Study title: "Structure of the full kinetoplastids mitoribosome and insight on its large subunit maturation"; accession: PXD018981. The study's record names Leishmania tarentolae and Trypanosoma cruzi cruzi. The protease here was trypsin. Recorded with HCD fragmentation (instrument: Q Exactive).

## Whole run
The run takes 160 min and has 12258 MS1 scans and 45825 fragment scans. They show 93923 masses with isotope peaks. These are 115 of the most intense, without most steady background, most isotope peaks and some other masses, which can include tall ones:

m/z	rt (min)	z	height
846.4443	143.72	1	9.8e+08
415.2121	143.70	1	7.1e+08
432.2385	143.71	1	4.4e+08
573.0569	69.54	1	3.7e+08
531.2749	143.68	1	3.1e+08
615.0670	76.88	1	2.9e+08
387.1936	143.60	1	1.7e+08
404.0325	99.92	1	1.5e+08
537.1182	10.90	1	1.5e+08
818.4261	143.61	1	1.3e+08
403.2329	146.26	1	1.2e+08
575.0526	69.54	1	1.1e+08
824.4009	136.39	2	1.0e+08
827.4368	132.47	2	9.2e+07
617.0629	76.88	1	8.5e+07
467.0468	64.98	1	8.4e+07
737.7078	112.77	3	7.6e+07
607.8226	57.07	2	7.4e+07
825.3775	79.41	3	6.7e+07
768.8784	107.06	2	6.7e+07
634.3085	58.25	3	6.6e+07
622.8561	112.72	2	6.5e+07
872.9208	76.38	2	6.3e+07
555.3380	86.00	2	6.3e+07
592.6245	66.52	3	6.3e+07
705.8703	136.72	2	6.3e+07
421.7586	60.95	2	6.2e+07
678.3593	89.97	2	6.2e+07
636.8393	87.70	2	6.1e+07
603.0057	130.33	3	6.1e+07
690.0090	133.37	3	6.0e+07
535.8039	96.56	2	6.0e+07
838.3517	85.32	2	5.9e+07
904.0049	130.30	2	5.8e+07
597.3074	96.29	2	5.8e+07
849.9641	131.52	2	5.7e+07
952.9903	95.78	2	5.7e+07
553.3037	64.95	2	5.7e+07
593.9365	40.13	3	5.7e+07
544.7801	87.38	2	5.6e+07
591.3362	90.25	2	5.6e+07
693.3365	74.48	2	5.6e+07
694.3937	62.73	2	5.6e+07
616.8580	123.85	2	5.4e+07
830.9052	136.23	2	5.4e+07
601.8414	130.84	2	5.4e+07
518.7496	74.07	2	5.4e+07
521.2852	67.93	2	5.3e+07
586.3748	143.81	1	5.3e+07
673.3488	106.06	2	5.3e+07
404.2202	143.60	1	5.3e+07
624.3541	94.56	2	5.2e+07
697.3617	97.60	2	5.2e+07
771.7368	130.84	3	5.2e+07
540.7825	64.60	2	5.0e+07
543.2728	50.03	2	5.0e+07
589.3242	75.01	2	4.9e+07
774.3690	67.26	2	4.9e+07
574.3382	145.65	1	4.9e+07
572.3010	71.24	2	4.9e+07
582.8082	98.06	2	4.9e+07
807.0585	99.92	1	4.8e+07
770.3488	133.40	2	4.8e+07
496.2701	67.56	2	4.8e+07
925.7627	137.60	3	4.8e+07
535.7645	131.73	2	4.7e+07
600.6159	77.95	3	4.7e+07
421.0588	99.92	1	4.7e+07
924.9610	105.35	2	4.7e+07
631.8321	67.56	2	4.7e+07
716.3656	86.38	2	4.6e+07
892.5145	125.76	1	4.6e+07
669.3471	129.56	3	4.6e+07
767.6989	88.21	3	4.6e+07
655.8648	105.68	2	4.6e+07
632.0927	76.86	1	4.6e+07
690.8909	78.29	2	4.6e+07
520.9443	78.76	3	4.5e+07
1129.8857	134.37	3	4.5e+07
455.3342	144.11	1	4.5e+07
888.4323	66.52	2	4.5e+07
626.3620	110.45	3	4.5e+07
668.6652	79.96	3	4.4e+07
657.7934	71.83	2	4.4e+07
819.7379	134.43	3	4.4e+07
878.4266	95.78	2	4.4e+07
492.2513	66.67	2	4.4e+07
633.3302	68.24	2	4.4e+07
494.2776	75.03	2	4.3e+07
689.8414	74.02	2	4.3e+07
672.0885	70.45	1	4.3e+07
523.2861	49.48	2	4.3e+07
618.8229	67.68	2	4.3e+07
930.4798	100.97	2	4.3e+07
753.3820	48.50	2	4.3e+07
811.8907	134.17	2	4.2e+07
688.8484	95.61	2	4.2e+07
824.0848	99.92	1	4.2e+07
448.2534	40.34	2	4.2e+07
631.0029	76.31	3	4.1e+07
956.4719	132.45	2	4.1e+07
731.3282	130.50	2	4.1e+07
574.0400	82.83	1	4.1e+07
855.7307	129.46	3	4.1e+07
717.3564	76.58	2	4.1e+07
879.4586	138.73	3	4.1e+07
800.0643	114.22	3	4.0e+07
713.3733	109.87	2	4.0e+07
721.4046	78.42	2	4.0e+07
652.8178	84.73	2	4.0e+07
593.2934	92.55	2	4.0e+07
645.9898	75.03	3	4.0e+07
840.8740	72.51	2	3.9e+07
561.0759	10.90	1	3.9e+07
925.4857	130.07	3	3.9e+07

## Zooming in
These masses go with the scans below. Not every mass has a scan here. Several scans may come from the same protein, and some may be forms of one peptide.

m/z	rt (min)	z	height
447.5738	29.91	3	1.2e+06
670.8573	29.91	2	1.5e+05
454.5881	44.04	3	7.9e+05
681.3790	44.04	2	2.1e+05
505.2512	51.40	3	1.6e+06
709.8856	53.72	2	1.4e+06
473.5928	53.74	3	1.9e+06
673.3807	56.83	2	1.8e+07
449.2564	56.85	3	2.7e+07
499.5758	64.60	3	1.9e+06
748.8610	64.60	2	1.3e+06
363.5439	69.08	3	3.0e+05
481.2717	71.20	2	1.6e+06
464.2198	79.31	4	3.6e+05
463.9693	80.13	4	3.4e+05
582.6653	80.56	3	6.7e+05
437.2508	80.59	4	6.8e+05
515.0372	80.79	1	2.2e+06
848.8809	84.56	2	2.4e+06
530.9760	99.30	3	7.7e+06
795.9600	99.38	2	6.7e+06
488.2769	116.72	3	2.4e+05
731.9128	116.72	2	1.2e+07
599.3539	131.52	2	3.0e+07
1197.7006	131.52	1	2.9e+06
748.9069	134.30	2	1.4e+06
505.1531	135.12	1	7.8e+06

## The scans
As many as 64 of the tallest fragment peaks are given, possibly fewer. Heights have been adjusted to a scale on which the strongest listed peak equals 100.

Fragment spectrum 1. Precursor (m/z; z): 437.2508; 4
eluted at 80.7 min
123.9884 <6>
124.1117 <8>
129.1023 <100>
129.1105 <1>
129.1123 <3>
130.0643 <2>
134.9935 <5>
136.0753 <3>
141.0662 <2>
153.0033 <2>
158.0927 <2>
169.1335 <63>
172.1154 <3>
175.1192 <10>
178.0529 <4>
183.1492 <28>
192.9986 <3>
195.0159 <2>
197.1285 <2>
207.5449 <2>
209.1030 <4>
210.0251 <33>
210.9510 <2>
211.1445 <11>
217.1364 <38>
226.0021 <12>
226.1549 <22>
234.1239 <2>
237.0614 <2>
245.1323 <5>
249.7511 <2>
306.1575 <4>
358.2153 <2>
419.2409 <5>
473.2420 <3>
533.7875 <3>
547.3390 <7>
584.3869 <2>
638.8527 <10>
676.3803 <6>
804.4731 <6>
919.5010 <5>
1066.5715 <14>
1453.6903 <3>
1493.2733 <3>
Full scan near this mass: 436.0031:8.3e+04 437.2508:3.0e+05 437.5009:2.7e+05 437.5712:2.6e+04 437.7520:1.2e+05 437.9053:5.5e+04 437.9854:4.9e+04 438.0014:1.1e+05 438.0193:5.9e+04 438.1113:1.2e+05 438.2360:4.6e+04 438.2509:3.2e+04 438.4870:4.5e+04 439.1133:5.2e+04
Ions assigned: 175.1192 y1, 306.1575 y2, 419.2409 y3, 547.3390 y4, 676.3803 y5, 804.4731 y6, 919.5010 y7, 1066.5715 y8, 533.7875 y8^2+, 638.8527 y10^2+, 245.1323 b2, 158.0927 y1-NH3, 217.1364 a2, 473.2420 internal PIFD, 129.1123 imm(R)
Assignment: IMPKPIFDKEKLMR
P(correct): 99%
Source protein: Uncharacterized protein (LtaPh_2809900, A0A640KKK0)

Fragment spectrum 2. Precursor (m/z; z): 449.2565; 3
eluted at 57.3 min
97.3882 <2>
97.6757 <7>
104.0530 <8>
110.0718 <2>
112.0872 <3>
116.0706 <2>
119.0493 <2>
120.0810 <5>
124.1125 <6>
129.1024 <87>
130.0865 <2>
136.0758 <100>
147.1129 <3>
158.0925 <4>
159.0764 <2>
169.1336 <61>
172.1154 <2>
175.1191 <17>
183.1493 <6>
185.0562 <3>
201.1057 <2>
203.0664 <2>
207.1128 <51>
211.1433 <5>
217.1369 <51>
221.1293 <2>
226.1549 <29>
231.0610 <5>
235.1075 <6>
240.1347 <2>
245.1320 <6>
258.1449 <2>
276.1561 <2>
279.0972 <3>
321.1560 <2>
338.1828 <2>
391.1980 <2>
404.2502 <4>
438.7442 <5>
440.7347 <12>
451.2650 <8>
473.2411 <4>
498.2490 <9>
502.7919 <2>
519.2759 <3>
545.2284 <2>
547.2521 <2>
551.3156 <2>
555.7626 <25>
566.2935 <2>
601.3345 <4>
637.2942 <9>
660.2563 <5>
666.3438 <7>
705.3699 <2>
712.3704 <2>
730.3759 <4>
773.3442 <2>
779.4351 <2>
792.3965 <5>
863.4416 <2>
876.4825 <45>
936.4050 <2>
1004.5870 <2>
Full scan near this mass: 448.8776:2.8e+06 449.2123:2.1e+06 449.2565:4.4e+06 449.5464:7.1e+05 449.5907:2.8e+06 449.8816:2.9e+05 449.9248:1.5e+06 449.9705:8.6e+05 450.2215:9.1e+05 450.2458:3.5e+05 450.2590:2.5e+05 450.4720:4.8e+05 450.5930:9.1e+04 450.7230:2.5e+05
Against scan 1, this peptide measures about 400.23 Da lighter. Recurring here: that scan's b2. Shifted by that mass: that scan's y4 to 147.1129 (y1 here), y5 to 276.1561 (y2 here), y6 to 404.2502 (y3 here), y7 to 519.2759 (y4 here), y8 to 666.3438 (y5 here).
Ions assigned: 147.1129 y1, 276.1561 y2, 404.2502 y3, 519.2759 y4, 666.3438 y5, 779.4351 y6, 876.4825 y7, 438.7442 y7^2+, 1004.5870 y8, 502.7919 y8^2+, 551.3156 y9^2+, 245.1320 b2, 129.1024 y1-H2O, 130.0865 y1-NH3, 258.1449 y2-H2O, 217.1369 a2, 391.1980 internal FDK, 473.2411 internal PIFD, 601.3345 internal PIFDK, 730.3759 internal PIFDKE, 104.0530 imm(M), 120.0810 imm(F)
Assignment: IMPKPIFDKEK
P(correct): 99%
Source protein: Uncharacterized protein (LtaPh_2809900, A0A640KKK0)

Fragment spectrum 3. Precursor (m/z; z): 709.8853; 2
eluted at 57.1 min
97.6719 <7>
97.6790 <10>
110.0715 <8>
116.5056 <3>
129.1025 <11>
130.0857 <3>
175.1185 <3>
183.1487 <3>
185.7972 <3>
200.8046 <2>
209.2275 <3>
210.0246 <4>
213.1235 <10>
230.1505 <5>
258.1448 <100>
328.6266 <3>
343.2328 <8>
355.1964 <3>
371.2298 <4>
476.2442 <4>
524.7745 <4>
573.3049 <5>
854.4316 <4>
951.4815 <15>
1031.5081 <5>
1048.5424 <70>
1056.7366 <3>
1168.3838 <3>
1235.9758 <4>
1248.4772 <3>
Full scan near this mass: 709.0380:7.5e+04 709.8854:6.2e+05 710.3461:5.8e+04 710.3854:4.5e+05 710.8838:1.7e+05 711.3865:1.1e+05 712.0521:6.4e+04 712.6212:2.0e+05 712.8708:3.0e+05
Ions assigned: 476.2442 y4, 854.4316 y7, 951.4815 y8, 1048.5424 y9, 524.7745 y9^2+, 258.1448 b3, 371.2298 b4, 129.1025 y1-H2O, 130.0857 y1-NH3, 1031.5081 y9-NH3, 230.1505 a3, 343.2328 a4, 573.3049 internal PPSYK
Assignment: SGLLPPSYKQNSK
P(correct): 90%
Source protein: Uncharacterized protein (LtaPh_2809900, A0A640KKK0)

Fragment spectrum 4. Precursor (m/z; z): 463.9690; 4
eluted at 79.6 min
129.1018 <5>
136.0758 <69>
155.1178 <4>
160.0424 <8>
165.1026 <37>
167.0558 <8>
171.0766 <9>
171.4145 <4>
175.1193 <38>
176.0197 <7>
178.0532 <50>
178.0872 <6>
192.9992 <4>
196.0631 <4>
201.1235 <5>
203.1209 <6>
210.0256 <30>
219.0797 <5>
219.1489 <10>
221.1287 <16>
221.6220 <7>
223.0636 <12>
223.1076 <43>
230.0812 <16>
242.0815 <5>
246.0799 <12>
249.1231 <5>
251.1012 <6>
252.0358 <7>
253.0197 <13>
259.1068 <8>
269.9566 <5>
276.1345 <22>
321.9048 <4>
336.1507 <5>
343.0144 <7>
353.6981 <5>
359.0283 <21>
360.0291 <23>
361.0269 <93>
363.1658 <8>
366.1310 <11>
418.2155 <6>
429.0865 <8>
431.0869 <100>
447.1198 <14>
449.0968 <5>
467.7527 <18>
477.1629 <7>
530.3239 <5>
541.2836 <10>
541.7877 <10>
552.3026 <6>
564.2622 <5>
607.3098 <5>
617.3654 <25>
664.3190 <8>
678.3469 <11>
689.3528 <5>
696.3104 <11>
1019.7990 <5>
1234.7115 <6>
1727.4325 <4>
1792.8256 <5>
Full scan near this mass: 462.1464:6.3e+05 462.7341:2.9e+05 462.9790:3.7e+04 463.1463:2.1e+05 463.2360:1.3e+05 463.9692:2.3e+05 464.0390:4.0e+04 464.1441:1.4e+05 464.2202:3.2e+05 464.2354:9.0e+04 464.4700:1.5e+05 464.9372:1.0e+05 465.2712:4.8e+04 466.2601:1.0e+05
Ions assigned: 175.1193 y1, 353.6981 y5^2+, 418.2155 y6^2+, 467.7527 y7^2+, 541.2836 y8^2+, 664.3190 y10^2+, 276.1345 b2, 363.1658 b3, 552.3026 y4-NH3, 689.3528 y5-NH3, 259.1068 b2-NH3, 366.1310 internal SYD, 136.0758 imm(Y), 541.7877 y8^2+ iso1
Assignment: FQSYDMFVEHTHRR
P(correct): 99%
Source protein: Uncharacterized protein (LtaPh_2809900, A0A640KKK0)

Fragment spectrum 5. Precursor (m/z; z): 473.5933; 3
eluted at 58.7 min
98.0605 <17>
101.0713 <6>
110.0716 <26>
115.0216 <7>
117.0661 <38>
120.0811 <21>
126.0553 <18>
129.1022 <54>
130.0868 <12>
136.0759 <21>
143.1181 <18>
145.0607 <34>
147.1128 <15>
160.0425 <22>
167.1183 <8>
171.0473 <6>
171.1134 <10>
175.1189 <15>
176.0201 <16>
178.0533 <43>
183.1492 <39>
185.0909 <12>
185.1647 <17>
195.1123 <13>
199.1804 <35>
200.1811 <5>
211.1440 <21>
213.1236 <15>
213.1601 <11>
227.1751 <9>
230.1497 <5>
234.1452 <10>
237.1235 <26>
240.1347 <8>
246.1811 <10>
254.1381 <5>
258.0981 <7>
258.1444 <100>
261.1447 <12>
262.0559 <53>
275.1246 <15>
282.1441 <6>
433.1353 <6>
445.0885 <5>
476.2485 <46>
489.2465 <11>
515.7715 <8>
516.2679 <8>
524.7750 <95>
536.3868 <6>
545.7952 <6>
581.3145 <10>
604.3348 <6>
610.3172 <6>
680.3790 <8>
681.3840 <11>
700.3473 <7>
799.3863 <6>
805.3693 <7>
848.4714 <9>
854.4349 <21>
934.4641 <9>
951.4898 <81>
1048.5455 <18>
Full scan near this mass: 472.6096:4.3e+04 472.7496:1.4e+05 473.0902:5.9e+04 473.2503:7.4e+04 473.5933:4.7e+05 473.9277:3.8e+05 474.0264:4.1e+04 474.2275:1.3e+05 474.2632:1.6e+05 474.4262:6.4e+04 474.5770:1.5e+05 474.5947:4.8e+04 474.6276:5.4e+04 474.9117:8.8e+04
The same neutral mass as scan 3, in a different charge state, but 2 min later. Recurring here: scan 3's b3, y4, y7, y8, y9 and y9^2+.
Ions assigned: 147.1128 y1, 234.1452 y2, 476.2485 y4, 604.3348 y5, 854.4349 y7, 951.4898 y8, 1048.5455 y9, 524.7750 y9^2+, 581.3145 y10^2+, 145.0607 b2, 258.1444 b3, 129.1022 y1-H2O, 130.0868 y1-NH3, 934.4641 y8-NH3, 515.7715 y9-H2O^2+, 516.2679 y9-NH3^2+, 240.1347 b3-H2O, 117.0661 a2, 230.1497 a3, 143.1181 internal GL-CO, 167.1183 internal PP-CO, 171.1134 internal GL, 183.1492 internal LP-CO, 185.0909 internal PS, 195.1123 internal PP, 199.1804 internal LL-CO, 211.1440 internal LP, 227.1751 internal LL, 282.1441 internal PPS, 101.0713 imm(Q), 136.0759 imm(Y)
Assignment: SGLLPPSYKQNSK
P(correct): 99%
Source protein: Uncharacterized protein (LtaPh_2809900, A0A640KKK0)

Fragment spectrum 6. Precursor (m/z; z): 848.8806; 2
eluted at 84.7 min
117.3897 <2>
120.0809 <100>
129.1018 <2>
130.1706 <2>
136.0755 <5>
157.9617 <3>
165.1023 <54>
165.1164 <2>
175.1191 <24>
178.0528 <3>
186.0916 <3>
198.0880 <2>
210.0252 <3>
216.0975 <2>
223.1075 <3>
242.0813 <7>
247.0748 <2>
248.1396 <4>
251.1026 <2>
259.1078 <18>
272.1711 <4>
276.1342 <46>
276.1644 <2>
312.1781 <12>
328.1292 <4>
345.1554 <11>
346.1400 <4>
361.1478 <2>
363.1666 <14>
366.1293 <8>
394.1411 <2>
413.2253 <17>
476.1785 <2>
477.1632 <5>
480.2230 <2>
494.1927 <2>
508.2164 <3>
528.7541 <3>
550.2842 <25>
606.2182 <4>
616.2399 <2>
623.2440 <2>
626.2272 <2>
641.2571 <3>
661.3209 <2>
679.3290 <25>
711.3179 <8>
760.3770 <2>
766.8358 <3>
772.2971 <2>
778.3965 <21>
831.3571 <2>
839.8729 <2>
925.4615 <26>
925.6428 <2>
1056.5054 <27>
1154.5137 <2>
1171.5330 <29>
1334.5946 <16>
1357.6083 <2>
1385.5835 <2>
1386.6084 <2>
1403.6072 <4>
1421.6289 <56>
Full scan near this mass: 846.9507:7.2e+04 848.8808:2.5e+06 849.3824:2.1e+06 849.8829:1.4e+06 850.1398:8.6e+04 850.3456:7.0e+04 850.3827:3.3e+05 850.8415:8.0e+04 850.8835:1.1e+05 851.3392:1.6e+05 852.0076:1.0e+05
Against scan 4, the neutral mass is about 156.10 Da lighter. Shared peaks include scan 4's b2, b3 and y1.
Ions assigned: 175.1191 y1, 312.1781 y2, 413.2253 y3, 550.2842 y4, 679.3290 y5, 778.3965 y6, 925.4615 y7, 1056.5054 y8, 528.7541 y8^2+, 1171.5330 y9, 1334.5946 y10, 1421.6289 y11, 711.3179 y11^2+, 276.1342 b2, 363.1666 b3, 641.2571 b5, 772.2971 b6, 1385.5835 b11, 661.3209 y5-H2O, 1154.5137 y9-NH3, 1403.6072 y11-H2O, 766.8358 y12-NH3^2+, 259.1078 b2-NH3, 345.1554 b3-H2O, 346.1400 b3-NH3, 508.2164 b4-H2O, 623.2440 b5-H2O, 248.1396 a2, 839.8729 parent-H2O^2+, 198.0880 internal QS-H2O, 216.0975 internal QS, 223.1075 internal SY-CO, 247.0748 internal DM, 251.1026 internal SY, 366.1293 internal SYD, 394.1411 internal DMF, 120.0809 imm(F), 136.0755 imm(Y)
Assignment: FQSYDMFVEHTHR
P(correct): 99%
Source protein: Uncharacterized protein (LtaPh_2809900, A0A640KKK0)

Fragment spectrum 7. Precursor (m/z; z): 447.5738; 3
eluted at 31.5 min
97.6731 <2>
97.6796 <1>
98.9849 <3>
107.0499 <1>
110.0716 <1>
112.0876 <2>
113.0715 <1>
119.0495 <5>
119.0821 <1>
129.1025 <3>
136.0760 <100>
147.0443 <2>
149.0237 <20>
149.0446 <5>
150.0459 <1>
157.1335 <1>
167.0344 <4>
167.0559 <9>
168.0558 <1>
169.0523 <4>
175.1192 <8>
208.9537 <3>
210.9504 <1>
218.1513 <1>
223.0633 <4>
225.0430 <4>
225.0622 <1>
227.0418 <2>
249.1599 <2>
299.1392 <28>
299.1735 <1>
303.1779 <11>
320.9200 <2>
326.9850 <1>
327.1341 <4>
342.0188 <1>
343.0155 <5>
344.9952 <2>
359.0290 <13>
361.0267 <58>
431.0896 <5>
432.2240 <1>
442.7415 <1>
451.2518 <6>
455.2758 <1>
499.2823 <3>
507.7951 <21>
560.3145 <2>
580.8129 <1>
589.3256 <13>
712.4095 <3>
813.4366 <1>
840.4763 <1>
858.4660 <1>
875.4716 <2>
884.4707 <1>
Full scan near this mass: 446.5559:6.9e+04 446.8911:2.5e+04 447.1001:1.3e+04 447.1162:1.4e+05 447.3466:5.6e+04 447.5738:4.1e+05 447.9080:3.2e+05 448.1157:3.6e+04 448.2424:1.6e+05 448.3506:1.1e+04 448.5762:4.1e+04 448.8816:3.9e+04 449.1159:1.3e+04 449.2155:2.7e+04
Ions assigned: 175.1192 y1, 303.1779 y2, 432.2240 y3, 560.3145 y4, 451.2518 y7^2+, 507.7951 y8^2+, 589.3256 y9^2+, 327.1341 b2, 813.4366 y6-NH3, 884.4707 y7-NH3, 442.7415 y7-NH3^2+, 499.2823 y8-NH3^2+, 580.8129 y9-NH3^2+, 299.1392 a2, 299.1735 internal LAN, 455.2758 internal LANR, 112.0876 imm(R-NH3), 136.0760 imm(Y)
Assignment: YYLANRKEQR
P(correct): 99%
Source protein: Uncharacterized protein (LtaPh_2809900, A0A640KKK0)

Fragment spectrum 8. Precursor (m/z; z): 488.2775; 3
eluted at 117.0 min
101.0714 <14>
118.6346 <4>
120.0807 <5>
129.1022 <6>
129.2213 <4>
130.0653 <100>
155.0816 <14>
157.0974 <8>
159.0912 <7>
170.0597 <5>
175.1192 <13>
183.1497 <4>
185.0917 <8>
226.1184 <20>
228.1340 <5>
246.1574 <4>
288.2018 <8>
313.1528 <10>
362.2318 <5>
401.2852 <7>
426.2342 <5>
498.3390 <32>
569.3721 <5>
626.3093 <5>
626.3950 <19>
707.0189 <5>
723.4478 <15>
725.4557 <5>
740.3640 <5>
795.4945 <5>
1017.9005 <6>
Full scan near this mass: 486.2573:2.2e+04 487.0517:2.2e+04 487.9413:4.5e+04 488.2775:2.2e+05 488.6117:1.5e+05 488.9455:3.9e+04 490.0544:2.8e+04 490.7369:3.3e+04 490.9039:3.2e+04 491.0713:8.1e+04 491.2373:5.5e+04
Ions assigned: 175.1192 y1, 288.2018 y2, 401.2852 y3, 498.3390 y4, 569.3721 y5, 626.3950 y6, 723.4478 y7, 362.2318 y7^2+, 185.0917 b2, 313.1528 b3, 426.2342 b4, 740.3640 b7, 157.0974 a2, 155.0816 internal PG, 226.1184 internal PQ, 101.0714 imm(Q), 159.0912 imm(W)
Assignment: SPQLWGAPGAPIIR
P(correct): 99%
Source protein: Uncharacterized protein (LtaPh_2809900, A0A640KKK0)

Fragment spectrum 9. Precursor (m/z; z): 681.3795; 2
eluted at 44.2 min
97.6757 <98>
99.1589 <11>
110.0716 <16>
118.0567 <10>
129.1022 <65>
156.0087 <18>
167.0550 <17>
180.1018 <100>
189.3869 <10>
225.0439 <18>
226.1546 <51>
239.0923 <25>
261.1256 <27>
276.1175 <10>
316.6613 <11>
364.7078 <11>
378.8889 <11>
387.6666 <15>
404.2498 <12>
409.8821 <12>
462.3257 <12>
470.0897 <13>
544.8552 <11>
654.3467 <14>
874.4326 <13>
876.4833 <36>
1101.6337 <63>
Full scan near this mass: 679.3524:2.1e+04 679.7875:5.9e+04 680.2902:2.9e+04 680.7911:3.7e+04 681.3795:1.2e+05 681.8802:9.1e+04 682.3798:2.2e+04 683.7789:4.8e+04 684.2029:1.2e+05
Against scan 2, the neutral mass is about 16.00 Da heavier. Shared peaks include that scan's y3 and y7. Shifted by that mass: that scan's b2 to 261.1256.
Ions assigned: 404.2498 y3, 876.4833 y7, 1101.6337 y9, 261.1256 b2, 129.1022 y1-H2O
Assignment: IM(ox)PKPIFDKEK
P(correct): 90%
Source protein: Uncharacterized protein (LtaPh_2809900, A0A640KKK0)

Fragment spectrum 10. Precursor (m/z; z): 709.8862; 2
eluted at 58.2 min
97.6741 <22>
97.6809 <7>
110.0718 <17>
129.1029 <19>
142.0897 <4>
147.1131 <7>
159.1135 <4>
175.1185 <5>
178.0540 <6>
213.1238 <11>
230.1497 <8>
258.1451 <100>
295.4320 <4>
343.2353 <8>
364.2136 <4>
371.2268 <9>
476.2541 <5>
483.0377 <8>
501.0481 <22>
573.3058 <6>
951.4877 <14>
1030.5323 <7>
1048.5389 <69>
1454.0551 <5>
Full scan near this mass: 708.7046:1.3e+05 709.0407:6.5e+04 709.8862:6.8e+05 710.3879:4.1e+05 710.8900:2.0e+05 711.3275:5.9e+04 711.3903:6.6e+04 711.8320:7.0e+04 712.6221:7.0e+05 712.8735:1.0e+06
Same neutral mass as scan 5, at another charge and at about the same time. The peaks in common include that scan's b3, y1, y4, y8 and y9.
Ions assigned: 147.1131 y1, 476.2541 y4, 951.4877 y8, 1048.5389 y9, 258.1451 b3, 371.2268 b4, 129.1029 y1-H2O, 1030.5323 y9-H2O, 230.1497 a3, 343.2353 a4, 573.3058 internal PPSYK
Assignment: SGLLPPSYKQNSK
P(correct): 90%
Source protein: Uncharacterized protein (LtaPh_2809900, A0A640KKK0)

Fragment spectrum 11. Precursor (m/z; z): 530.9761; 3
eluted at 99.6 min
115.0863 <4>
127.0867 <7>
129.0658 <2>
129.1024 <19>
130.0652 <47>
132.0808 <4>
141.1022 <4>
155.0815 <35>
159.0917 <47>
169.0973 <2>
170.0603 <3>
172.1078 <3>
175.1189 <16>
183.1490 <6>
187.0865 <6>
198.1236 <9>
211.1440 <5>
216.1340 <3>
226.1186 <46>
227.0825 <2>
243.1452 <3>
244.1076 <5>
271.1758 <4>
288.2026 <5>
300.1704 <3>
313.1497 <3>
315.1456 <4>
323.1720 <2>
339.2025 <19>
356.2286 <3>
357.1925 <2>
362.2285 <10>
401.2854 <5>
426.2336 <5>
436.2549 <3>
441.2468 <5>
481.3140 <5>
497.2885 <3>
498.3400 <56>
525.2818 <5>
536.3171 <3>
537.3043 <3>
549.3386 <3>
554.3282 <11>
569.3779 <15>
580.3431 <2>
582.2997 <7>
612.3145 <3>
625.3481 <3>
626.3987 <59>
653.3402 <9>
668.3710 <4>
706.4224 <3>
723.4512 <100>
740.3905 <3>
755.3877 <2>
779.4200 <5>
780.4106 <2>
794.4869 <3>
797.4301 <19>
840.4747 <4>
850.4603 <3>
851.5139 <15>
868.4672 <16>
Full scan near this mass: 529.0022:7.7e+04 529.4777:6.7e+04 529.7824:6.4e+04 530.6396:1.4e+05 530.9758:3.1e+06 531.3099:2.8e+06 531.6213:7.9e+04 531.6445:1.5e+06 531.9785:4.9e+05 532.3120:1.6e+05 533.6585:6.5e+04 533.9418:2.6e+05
Compared with scan 8, this peptide measures about 128.10 Da heavier. Shared peaks include scan 8's y1, y2, y3, y4, y5, y6, y7 and y7^2+. Shifted by that mass: scan 8's b3 to 441.2468 (b4 here), b4 to 554.3282 (b5 here), b7 to 868.4672 (b8 here).
Ions assigned: 175.1189 y1, 288.2026 y2, 401.2854 y3, 498.3400 y4, 569.3779 y5, 626.3987 y6, 723.4512 y7, 362.2285 y7^2+, 794.4869 y8, 851.5139 y9, 216.1340 b2, 441.2468 b4, 554.3282 b5, 797.4301 b7, 868.4672 b8, 271.1758 y2-NH3, 481.3140 y4-NH3, 706.4224 y7-NH3, 198.1236 b2-H2O, 536.3171 b5-H2O, 537.3043 b5-NH3, 779.4200 b7-H2O, 780.4106 b7-NH3, 850.4603 b8-H2O, 840.4747 a8, 127.0867 internal PG-CO, 129.0658 internal GA, 141.1022 internal AP-CO, 155.0815 internal PG, 169.0973 internal AP, 183.1490 internal PI-CO, 211.1440 internal PI, 226.1186 internal PQ, 244.1076 internal WG, 300.1704 internal LW, 313.1497 internal SPQ, 315.1456 internal WGA, 323.1720 internal PGAP, 339.2025 internal PQL, 357.1925 internal LWG, 426.2336 internal SPQL, 436.2549 internal PGAPI, 525.2818 internal PQLW, 549.3386 internal PGAPII, 582.2997 internal PQLWG, 653.3402 internal PQLWGA, 159.0917 imm(W)
Assignment: KSPQLWGAPGAPIIR
P(correct): 99%
Source protein: Uncharacterized protein (LtaPh_2809900, A0A640KKK0)

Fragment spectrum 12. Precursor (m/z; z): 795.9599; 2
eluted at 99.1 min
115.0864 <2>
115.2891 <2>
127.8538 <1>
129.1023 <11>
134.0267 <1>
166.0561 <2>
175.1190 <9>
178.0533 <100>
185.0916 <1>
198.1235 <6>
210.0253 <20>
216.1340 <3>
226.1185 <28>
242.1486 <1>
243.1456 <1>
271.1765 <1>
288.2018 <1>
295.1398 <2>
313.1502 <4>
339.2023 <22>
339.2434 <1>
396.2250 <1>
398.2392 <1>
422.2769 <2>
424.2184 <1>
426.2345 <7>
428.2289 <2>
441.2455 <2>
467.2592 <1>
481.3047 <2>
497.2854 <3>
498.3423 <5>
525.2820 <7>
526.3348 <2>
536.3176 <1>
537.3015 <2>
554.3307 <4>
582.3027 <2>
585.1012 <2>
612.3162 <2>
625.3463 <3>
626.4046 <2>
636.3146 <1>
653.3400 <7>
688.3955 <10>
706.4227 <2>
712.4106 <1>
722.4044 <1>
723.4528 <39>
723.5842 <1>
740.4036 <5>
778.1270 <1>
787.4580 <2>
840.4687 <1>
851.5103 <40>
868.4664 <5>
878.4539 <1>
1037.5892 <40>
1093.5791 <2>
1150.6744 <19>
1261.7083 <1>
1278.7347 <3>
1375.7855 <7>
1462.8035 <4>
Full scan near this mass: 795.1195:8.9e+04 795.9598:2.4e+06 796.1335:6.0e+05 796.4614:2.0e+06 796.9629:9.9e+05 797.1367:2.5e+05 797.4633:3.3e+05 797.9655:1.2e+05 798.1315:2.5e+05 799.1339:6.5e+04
The same neutral mass as scan 11, in a different charge state and at about the same time. Recurring here: that scan's b5, b8, y1, y2, y4, y6, y7 and y9.
Ions assigned: 175.1190 y1, 288.2018 y2, 498.3423 y4, 626.4046 y6, 723.4528 y7, 851.5103 y9, 1037.5892 y10, 1150.6744 y11, 1278.7347 y12, 1375.7855 y13, 688.3955 y13^2+, 1462.8035 y14, 216.1340 b2, 441.2455 b4, 554.3307 b5, 740.4036 b6, 868.4664 b8, 1093.5791 b11, 271.1765 y2-NH3, 706.4227 y7-NH3, 1261.7083 y12-NH3, 198.1235 b2-H2O, 424.2184 b4-NH3, 536.3176 b5-H2O, 537.3015 b5-NH3, 722.4044 b6-H2O, 526.3348 a5, 712.4106 a6, 840.4687 a8, 185.0916 internal SP, 226.1185 internal PQ, 242.1486 internal QL, 295.1398 internal SPQ-H2O, 313.1502 internal SPQ, 339.2023 internal PQL, 426.2345 internal SPQL, 428.2289 internal QLW, 525.2820 internal PQLW, 582.3027 internal PQLWG, 653.3400 internal PQLWGA
Assignment: KSPQLWGAPGAPIIR
P(correct): 99%
Source protein: Uncharacterized protein (LtaPh_2809900, A0A640KKK0)

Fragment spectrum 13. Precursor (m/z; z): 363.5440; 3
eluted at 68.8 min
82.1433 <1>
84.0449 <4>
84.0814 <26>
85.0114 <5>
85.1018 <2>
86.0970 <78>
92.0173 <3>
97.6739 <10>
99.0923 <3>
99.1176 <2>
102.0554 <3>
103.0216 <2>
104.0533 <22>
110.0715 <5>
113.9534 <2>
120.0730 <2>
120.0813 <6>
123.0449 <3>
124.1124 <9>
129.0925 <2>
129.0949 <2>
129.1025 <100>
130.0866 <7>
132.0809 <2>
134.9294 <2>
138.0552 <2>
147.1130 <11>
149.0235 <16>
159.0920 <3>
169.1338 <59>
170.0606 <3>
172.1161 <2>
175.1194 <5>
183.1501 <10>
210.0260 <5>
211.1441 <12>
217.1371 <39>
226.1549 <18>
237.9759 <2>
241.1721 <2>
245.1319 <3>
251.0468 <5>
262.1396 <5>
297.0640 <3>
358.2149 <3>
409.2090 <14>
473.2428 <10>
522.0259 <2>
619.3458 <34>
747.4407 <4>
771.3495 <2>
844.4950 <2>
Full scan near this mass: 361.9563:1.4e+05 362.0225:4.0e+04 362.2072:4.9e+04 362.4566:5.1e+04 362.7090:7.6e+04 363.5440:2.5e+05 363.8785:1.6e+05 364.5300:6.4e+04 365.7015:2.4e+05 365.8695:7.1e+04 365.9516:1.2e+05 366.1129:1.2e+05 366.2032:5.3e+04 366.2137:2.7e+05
Compared with scan 2, the neutral mass is about 257.14 Da lighter. Shared peaks include scan 2's b2 and y1. Moved by the same mass: that scan's y4 to 262.1396 (y2 here), y5 to 409.2090 (y3 here), y7 to 619.3458 (y5 here), y8 to 747.4407 (y6 here).
Ions assigned: 147.1130 y1, 262.1396 y2, 409.2090 y3, 619.3458 y5, 747.4407 y6, 844.4950 y7, 245.1319 b2, 129.1025 y1-H2O, 130.0866 y1-NH3, 217.1371 a2, 358.2149 internal PIF, 473.2428 internal PIFD, 84.0814 imm(K-NH3), 86.0970 imm(L/I), 104.0533 imm(M), 120.0813 imm(F)
Assignment: IMPKPIFDK
P(correct): 99%
Source protein: Uncharacterized protein (LtaPh_2809900, A0A640KKK0)

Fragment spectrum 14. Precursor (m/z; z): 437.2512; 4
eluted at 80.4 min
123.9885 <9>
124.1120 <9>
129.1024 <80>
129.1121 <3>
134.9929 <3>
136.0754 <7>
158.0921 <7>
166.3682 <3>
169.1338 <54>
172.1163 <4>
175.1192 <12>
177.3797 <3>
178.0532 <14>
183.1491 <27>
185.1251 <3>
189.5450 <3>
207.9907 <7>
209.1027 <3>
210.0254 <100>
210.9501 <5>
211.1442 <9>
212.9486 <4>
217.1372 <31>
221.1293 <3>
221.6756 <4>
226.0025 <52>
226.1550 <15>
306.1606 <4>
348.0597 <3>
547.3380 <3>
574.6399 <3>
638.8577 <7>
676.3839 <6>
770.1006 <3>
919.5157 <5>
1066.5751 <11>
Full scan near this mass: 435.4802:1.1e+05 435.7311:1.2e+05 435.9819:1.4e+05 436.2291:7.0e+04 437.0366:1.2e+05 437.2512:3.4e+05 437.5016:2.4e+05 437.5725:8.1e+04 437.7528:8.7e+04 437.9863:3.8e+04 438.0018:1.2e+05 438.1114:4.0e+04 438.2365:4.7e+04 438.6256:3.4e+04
Same precursor as scan 1 and at about the same time. Shared peaks include scan 1's y1, y2, y4, y5, y7, y8 and y10^2+.
Ions assigned: 175.1192 y1, 306.1606 y2, 547.3380 y4, 676.3839 y5, 919.5157 y7, 1066.5751 y8, 638.8577 y10^2+, 158.0921 y1-NH3, 217.1372 a2
Assignment: IMPKPIFDKEKLMR
P(correct): 99%
Source protein: Uncharacterized protein (LtaPh_2809900, A0A640KKK0)

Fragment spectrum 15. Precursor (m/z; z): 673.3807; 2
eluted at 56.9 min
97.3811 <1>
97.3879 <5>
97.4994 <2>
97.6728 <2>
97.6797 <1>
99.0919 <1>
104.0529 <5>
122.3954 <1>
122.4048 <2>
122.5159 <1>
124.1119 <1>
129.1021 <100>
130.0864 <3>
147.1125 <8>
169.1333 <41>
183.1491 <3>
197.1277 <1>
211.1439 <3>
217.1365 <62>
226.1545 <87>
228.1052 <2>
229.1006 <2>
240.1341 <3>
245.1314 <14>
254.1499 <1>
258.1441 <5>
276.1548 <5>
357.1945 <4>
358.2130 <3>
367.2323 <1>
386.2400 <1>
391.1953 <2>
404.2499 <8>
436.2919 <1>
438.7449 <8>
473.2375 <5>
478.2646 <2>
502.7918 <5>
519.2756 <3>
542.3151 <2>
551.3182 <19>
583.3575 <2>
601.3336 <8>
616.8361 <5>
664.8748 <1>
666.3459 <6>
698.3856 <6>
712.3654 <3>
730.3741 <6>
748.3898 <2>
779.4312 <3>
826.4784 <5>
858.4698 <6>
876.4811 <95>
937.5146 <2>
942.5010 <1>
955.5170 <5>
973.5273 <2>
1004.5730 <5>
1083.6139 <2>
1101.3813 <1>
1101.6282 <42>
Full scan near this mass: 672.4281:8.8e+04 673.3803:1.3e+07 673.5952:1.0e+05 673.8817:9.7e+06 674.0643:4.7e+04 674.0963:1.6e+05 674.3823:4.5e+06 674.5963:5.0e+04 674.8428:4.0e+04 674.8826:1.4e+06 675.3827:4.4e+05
The same neutral mass as scan 2, at another charge and at about the same time. The peaks in common include that scan's y4, y5, y6, y7, y7^2+, y8, y8^2+ and y9^2+.
Ions assigned: 147.1125 y1, 276.1548 y2, 404.2499 y3, 519.2756 y4, 666.3459 y5, 779.4312 y6, 876.4811 y7, 438.7449 y7^2+, 1004.5730 y8, 502.7918 y8^2+, 1101.6282 y9, 551.3182 y9^2+, 616.8361 y10^2+, 245.1314 b2, 129.1021 y1-H2O, 130.0864 y1-NH3, 258.1441 y2-H2O, 386.2400 y3-H2O, 858.4698 y7-H2O, 1083.6139 y9-H2O, 542.3151 y9-H2O^2+, 217.1365 a2, 183.1491 internal PI-CO, 211.1439 internal PI, 226.1545 internal PK, 229.1006 internal MP, 357.1945 internal MPK, 358.2130 internal PIF, 391.1953 internal FDK, 436.2919 internal PKPI, 473.2375 internal PIFD, 583.3575 internal PKPIF, 601.3336 internal PIFDK, 698.3856 internal PKPIFD, 730.3741 internal PIFDKE, 104.0529 imm(M)
Assignment: IMPKPIFDKEK
P(correct): 99%
Source protein: Uncharacterized protein (LtaPh_2809900, A0A640KKK0)

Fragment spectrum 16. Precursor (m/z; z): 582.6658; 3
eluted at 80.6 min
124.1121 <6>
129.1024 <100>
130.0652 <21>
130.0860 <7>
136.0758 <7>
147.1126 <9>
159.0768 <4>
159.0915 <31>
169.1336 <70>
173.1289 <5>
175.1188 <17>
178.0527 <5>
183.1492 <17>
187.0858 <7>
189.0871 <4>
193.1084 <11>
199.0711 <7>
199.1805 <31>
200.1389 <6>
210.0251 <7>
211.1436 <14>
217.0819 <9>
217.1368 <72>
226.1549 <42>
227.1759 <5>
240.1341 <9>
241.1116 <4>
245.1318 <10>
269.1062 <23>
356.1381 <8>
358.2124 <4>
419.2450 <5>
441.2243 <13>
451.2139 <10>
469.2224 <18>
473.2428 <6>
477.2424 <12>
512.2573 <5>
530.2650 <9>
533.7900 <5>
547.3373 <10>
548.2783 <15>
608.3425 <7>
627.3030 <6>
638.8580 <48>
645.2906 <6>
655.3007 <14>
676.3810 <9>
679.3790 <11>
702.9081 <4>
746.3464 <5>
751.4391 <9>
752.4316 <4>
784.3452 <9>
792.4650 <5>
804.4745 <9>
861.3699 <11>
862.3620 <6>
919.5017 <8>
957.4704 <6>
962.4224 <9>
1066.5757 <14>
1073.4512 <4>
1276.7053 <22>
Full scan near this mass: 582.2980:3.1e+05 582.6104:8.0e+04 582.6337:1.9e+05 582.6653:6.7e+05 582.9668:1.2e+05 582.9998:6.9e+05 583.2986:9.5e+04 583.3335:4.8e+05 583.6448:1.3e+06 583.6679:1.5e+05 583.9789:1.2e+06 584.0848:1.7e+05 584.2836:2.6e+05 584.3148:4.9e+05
The same neutral mass as scan 14, in a different charge state and at about the same time. The peaks in common include that scan's y1, y4, y5, y7, y8 and y10^2+.
Ions assigned: 175.1188 y1, 419.2450 y3, 547.3373 y4, 676.3810 y5, 804.4745 y6, 919.5017 y7, 1066.5757 y8, 533.7900 y8^2+, 1276.7053 y10, 638.8580 y10^2+, 702.9081 y11^2+, 751.4391 y12^2+, 245.1318 b2, 217.1368 a2, 358.2124 internal PIF, 473.2428 internal PIFD
Assignment: IMPKPIFDKEKLMR
P(correct): 99%
Source protein: Uncharacterized protein (LtaPh_2809900, A0A640KKK0)

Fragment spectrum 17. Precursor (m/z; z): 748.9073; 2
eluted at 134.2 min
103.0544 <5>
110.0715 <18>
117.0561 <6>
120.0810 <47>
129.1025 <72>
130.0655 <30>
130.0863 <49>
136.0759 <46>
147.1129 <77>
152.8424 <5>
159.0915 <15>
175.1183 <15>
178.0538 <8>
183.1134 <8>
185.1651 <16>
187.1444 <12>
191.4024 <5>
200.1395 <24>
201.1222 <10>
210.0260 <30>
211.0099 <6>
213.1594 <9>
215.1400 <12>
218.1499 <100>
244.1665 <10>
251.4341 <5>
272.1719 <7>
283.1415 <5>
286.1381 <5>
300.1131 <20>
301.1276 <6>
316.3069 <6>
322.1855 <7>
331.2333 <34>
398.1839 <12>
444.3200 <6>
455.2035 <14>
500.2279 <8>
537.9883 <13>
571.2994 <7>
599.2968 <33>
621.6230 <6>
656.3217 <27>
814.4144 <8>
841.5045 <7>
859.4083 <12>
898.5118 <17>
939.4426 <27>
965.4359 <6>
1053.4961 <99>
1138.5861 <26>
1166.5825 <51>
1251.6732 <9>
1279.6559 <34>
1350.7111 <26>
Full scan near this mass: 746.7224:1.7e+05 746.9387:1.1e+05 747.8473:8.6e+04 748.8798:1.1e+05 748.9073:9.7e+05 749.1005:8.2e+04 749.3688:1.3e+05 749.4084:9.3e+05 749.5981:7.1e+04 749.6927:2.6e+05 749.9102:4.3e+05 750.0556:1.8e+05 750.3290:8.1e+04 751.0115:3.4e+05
Ions assigned: 147.1129 y1, 218.1499 y2, 331.2333 y3, 444.3200 y4, 841.5045 y7, 898.5118 y8, 300.1131 b2, 500.2279 b4, 599.2968 b5, 656.3217 b6, 939.4426 b8, 1053.4961 b9, 1166.5825 b10, 1279.6559 b11, 1350.7111 b12, 129.1025 y1-H2O, 130.0863 y1-NH3, 200.1395 y2-H2O, 201.1222 y2-NH3, 571.2994 a5, 1138.5861 a10, 1251.6732 a11, 301.1276 internal WN, 398.1839 internal PWN, 455.2035 internal GPWN, 159.0915 imm(W)
Assignment: C(pyrocam)RLSVGPWNILAK
P(correct): 75%
Source protein: Uncharacterized protein (LtaPh_2809900, A0A640KKK0), if the peptide is right

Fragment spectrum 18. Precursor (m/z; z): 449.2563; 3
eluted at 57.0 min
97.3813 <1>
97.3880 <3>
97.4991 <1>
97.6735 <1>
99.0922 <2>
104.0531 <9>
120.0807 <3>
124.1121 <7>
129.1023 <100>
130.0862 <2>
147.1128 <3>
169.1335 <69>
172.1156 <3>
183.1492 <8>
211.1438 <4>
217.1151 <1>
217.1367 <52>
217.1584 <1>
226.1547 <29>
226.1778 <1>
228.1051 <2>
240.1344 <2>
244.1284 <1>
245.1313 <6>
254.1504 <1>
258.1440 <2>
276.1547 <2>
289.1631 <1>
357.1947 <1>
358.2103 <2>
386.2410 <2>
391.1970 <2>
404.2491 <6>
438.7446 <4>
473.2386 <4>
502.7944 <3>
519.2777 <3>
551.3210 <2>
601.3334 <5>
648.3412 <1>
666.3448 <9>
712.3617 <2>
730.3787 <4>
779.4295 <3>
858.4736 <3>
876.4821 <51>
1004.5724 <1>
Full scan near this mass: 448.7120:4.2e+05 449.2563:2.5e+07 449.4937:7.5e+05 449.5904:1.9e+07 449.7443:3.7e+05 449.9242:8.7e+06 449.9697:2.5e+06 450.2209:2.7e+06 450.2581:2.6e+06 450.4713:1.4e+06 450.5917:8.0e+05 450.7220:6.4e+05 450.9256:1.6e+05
The same neutral mass as scan 15, at another charge and at about the same time. Shared peaks include scan 15's y4, y5, y6, y7, y7^2+, y8, y8^2+ and y9^2+.
Ions assigned: 147.1128 y1, 276.1547 y2, 404.2491 y3, 519.2777 y4, 666.3448 y5, 779.4295 y6, 876.4821 y7, 438.7446 y7^2+, 1004.5724 y8, 502.7944 y8^2+, 551.3210 y9^2+, 245.1313 b2, 129.1023 y1-H2O, 130.0862 y1-NH3, 258.1440 y2-H2O, 386.2410 y3-H2O, 648.3412 y5-H2O, 858.4736 y7-H2O, 217.1367 a2, 357.1947 internal MPK, 358.2103 internal PIF, 391.1970 internal FDK, 473.2386 internal PIFD, 601.3334 internal PIFDK, 730.3787 internal PIFDKE, 104.0531 imm(M), 120.0807 imm(F)
Assignment: IMPKPIFDKEK
P(correct): 99%
Source protein: Uncharacterized protein (LtaPh_2809900, A0A640KKK0)

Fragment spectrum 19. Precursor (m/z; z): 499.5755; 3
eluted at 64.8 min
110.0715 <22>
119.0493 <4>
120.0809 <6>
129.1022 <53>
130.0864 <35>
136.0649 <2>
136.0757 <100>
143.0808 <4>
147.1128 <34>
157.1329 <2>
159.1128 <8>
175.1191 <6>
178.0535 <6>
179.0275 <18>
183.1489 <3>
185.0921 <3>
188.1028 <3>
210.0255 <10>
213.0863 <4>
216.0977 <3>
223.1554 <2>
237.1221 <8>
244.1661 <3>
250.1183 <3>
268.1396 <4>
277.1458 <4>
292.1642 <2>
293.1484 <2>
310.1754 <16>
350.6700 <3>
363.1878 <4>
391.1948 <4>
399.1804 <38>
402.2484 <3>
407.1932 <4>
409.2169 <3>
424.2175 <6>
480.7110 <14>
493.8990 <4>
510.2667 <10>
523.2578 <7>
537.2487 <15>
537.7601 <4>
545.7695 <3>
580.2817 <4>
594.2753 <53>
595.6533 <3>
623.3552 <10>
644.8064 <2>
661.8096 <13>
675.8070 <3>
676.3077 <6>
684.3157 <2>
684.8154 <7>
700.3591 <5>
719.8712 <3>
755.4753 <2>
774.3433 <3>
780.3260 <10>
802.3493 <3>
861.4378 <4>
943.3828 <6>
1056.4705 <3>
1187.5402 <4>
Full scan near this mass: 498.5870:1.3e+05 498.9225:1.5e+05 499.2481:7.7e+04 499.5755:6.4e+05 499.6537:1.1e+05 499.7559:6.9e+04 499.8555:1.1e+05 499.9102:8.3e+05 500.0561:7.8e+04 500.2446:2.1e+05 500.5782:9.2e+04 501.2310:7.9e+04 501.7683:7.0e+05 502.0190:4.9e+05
Ions assigned: 147.1128 y1, 310.1754 y2, 424.2175 y3, 700.3591 y5, 268.1396 b2, 277.1458 b4^2+, 399.1804 b6^2+, 480.7110 b7^2+, 537.2487 b8^2+, 1187.5402 b9, 594.2753 b9^2+, 675.8070 b10^2+, 129.1022 y1-H2O, 130.0864 y1-NH3, 292.1642 y2-H2O, 293.1484 y2-NH3, 407.1932 y3-NH3, 780.3260 b6-NH3, 943.3828 b7-NH3, 1056.4705 b8-NH3, 493.8990 parent-NH3^3+, 391.1948 internal YLN, 136.0757 imm(Y)
Assignment: (pyro)-QREREDYLNYK
P(correct): 99%
Source protein: Uncharacterized protein (LtaPh_2809900, A0A640KKK0)

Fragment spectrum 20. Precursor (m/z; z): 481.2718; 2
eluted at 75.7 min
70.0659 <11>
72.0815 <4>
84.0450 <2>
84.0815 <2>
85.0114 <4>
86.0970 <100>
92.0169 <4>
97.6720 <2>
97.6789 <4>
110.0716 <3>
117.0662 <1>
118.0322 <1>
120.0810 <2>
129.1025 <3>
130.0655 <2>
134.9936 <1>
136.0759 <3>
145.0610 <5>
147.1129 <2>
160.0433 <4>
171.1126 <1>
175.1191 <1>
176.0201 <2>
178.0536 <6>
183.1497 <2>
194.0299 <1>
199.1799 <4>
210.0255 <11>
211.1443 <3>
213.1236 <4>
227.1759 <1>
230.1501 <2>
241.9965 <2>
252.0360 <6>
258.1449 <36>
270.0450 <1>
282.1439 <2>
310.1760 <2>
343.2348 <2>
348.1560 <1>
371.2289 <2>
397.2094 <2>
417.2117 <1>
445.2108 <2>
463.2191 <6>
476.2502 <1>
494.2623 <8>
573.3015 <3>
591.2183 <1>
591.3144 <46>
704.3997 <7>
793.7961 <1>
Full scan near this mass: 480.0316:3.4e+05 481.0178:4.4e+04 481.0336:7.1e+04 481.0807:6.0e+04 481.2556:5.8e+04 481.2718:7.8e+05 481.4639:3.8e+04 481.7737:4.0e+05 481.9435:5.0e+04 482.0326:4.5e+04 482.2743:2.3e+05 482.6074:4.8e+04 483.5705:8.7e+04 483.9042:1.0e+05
Compared with scan 3, this peptide measures about 457.23 Da lighter. Shared peaks include scan 3's b3 and b4. Moved by the same mass: scan 3's y7 to 397.2094 (y3 here), y8 to 494.2623 (y4 here), y9 to 591.3144 (y5 here).
Ions assigned: 147.1129 y1, 310.1760 y2, 397.2094 y3, 494.2623 y4, 591.3144 y5, 704.3997 y6, 145.0610 b2, 258.1449 b3, 371.2289 b4, 129.1025 y1-H2O, 476.2502 y4-H2O, 573.3015 y5-H2O, 117.0662 a2, 230.1501 a3, 343.2348 a4, 171.1126 internal GL, 183.1497 internal LP-CO, 199.1799 internal LL-CO, 211.1443 internal LP, 227.1759 internal LL, 282.1439 internal PPS, 348.1560 internal PSY, 445.2108 internal PPSY, 70.0659 imm(P), 84.0815 imm(K-NH3), 86.0970 imm(L/I), 136.0759 imm(Y)
Assignment: SGLLPPSYK
P(correct): 99%
Source protein: Uncharacterized protein (LtaPh_2809900, A0A640KKK0)

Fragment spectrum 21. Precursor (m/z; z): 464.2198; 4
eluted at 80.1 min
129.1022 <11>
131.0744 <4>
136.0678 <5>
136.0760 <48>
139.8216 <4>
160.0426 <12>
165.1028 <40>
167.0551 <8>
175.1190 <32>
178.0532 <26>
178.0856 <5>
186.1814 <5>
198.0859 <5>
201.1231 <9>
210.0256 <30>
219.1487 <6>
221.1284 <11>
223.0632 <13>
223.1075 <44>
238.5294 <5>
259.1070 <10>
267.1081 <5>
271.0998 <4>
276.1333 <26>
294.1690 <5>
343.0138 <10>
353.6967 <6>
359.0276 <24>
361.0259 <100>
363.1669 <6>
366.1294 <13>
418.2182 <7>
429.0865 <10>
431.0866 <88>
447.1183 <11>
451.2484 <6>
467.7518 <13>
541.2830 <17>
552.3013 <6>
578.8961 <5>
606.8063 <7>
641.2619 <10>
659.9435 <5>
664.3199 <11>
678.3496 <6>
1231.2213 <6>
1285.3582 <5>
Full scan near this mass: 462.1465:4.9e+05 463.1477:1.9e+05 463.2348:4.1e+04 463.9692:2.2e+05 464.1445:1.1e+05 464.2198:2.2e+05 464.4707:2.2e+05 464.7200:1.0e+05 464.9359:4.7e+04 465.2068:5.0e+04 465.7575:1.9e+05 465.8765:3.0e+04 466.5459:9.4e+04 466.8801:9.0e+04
Ions assigned: 175.1190 y1, 353.6967 y5^2+, 418.2182 y6^2+, 467.7518 y7^2+, 541.2830 y8^2+, 606.8063 y9^2+, 664.3199 y10^2+, 276.1333 b2, 363.1669 b3, 641.2619 b5, 451.2484 y3-NH3, 552.3013 y4-NH3, 259.1070 b2-NH3, 366.1294 internal SYD, 136.0760 imm(Y)
Assignment: FQSYDMFVEHTHRR via the M+1 peak
P(correct): 99%
Source protein: Uncharacterized protein (LtaPh_2809900, A0A640KKK0)

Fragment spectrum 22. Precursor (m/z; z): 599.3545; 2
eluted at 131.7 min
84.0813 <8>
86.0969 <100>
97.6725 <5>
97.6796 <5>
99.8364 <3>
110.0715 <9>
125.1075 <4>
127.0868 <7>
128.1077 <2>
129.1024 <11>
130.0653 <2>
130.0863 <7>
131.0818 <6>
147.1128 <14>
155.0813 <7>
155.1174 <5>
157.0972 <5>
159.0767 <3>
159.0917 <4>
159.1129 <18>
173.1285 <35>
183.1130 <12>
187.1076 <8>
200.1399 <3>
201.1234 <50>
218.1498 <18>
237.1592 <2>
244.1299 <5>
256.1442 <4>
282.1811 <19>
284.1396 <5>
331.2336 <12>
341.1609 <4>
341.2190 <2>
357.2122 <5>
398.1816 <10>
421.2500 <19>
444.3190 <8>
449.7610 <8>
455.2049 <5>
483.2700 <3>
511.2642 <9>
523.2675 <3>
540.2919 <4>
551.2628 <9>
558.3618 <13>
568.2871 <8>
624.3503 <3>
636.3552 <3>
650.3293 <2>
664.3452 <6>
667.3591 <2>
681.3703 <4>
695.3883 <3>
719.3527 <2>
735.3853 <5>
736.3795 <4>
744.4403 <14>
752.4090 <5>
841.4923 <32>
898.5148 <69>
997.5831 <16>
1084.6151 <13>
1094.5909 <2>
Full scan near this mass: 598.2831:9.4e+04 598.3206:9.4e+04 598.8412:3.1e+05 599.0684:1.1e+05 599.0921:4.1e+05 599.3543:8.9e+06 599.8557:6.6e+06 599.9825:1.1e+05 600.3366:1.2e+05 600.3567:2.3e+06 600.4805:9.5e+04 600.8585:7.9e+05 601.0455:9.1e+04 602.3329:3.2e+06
Ions assigned: 147.1128 y1, 218.1498 y2, 331.2336 y3, 444.3190 y4, 558.3618 y5, 744.4403 y6, 841.4923 y7, 421.2500 y7^2+, 898.5148 y8, 449.7610 y8^2+, 997.5831 y9, 1084.6151 y10, 201.1234 b2, 357.2122 b4, 129.1024 y1-H2O, 130.0863 y1-NH3, 200.1399 y2-H2O, 183.1130 b2-H2O, 282.1811 b3-H2O, 736.3795 b7-H2O, 173.1285 a2, 127.0868 internal GP-CO, 155.0813 internal GP, 157.0972 internal VG, 159.1129 internal SV-CO, 187.1076 internal SV, 244.1299 internal SVG, 256.1442 internal PW-CO, 284.1396 internal PW, 341.1609 internal GPW, 341.2190 internal NIL, 398.1816 internal PWN, 455.2049 internal GPWN, 511.2642 internal PWNI, 624.3503 internal PWNIL, 695.3883 internal PWNILA, 84.0813 imm(K-NH3), 86.0969 imm(L/I), 159.0917 imm(W)
Assignment: LSVGPWNILAK
P(correct): 99%
Source protein: Uncharacterized protein (LtaPh_2809900, A0A640KKK0)

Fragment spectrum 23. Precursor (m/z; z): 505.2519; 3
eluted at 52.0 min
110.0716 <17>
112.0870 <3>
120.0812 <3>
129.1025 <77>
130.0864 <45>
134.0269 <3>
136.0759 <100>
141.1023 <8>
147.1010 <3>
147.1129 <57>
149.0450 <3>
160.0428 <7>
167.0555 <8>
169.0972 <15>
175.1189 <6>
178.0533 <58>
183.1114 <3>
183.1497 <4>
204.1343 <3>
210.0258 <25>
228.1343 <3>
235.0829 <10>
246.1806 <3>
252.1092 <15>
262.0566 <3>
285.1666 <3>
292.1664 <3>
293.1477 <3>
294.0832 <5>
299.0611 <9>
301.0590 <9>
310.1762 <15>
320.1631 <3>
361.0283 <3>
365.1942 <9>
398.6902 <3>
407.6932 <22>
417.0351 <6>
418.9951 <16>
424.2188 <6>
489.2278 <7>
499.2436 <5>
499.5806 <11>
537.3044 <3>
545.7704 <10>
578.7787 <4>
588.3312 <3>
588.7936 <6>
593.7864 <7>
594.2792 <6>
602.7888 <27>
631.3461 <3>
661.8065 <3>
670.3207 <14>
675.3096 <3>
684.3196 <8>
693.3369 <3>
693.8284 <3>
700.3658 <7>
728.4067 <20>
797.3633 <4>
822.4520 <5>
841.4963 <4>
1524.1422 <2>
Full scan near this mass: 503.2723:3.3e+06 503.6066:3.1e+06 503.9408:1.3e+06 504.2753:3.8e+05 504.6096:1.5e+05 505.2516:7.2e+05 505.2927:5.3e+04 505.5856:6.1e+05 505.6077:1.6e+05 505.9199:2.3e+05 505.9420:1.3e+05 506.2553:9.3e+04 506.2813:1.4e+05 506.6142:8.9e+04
Compared with scan 19, this peptide measures about 17.03 Da heavier. Shared peaks include scan 19's y1, y2, y3 and y5. Moved by the same mass, divided by the ion's charge: scan 19's b2 to 285.1666, b6^2+ to 407.6932, b7^2+ to 489.2278, b8^2+ to 545.7704, b9^2+ to 602.7888.
Ions assigned: 147.1129 y1, 310.1762 y2, 424.2188 y3, 537.3044 y4, 700.3658 y5, 693.3369 y10^2+, 285.1666 b2, 407.6932 b6^2+, 489.2278 b7^2+, 545.7704 b8^2+, 602.7888 b9^2+, 684.3196 b10^2+, 129.1025 y1-H2O, 130.0864 y1-NH3, 292.1664 y2-H2O, 293.1477 y2-NH3, 398.6902 b6-H2O^2+, 593.7864 b9-H2O^2+, 594.2792 b9-NH3^2+, 675.3096 b10-H2O^2+, 499.2436 parent-H2O^3+, 499.5806 parent-NH3^3+, 228.1343 internal LN, 112.0870 imm(R-NH3), 136.0759 imm(Y)
Assignment: QREREDYLNYK
P(correct): 99%
Source protein: Uncharacterized protein (LtaPh_2809900, A0A640KKK0)

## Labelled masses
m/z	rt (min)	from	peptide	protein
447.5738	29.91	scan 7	YYLANRKEQR	Uncharacterized protein (A0A640KKK0)
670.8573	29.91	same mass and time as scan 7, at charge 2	YYLANRKEQR	Uncharacterized protein (A0A640KKK0)
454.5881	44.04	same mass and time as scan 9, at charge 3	IM(ox)PKPIFDKEK	Uncharacterized protein (A0A640KKK0)
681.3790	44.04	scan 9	IM(ox)PKPIFDKEK	Uncharacterized protein (A0A640KKK0)
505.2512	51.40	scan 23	QREREDYLNYK	Uncharacterized protein (A0A640KKK0)
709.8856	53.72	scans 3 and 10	SGLLPPSYKQNSK	Uncharacterized protein (A0A640KKK0)
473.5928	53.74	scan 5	SGLLPPSYKQNSK	Uncharacterized protein (A0A640KKK0)
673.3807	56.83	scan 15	IMPKPIFDKEK	Uncharacterized protein (A0A640KKK0)
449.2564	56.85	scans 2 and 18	IMPKPIFDKEK	Uncharacterized protein (A0A640KKK0)
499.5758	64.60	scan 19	(pyro)-QREREDYLNYK	Uncharacterized protein (A0A640KKK0)
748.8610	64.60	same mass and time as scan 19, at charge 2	(pyro)-QREREDYLNYK	Uncharacterized protein (A0A640KKK0)
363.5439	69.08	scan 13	IMPKPIFDK	Uncharacterized protein (A0A640KKK0)
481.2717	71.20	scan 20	SGLLPPSYK	Uncharacterized protein (A0A640KKK0)
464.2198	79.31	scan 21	FQSYDMFVEHTHRR via the M+1 peak	Uncharacterized protein (A0A640KKK0)
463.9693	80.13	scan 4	FQSYDMFVEHTHRR	Uncharacterized protein (A0A640KKK0)
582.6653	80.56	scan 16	IMPKPIFDKEKLMR	Uncharacterized protein (A0A640KKK0)
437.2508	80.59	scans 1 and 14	IMPKPIFDKEKLMR	Uncharacterized protein (A0A640KKK0)
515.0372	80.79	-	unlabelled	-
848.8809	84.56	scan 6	FQSYDMFVEHTHR	Uncharacterized protein (A0A640KKK0)
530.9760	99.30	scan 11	KSPQLWGAPGAPIIR	Uncharacterized protein (A0A640KKK0)
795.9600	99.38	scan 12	KSPQLWGAPGAPIIR	Uncharacterized protein (A0A640KKK0)
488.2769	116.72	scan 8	SPQLWGAPGAPIIR	Uncharacterized protein (A0A640KKK0)
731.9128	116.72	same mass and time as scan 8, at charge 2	SPQLWGAPGAPIIR	Uncharacterized protein (A0A640KKK0)
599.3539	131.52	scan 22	LSVGPWNILAK	Uncharacterized protein (A0A640KKK0)
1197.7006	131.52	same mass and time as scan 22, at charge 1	LSVGPWNILAK	Uncharacterized protein (A0A640KKK0)
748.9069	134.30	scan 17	C(pyrocam)RLSVGPWNILAK (uncertain)	Uncharacterized protein (A0A640KKK0), if the peptide is right
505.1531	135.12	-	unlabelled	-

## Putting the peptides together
- Scans 1, 2, 3, 4, 5, 6, 7, 8, 9, 10, 11, 12, 13, 14, 15, 16, 18, 19, 20, 21, 22 and 23: 12 peptides of Uncharacterized protein (LtaPh_2809900, A0A640KKK0). These scans cover residues 17-31, 41-54 and 111-169 of its 189 residues. Scan 17 may belong here too.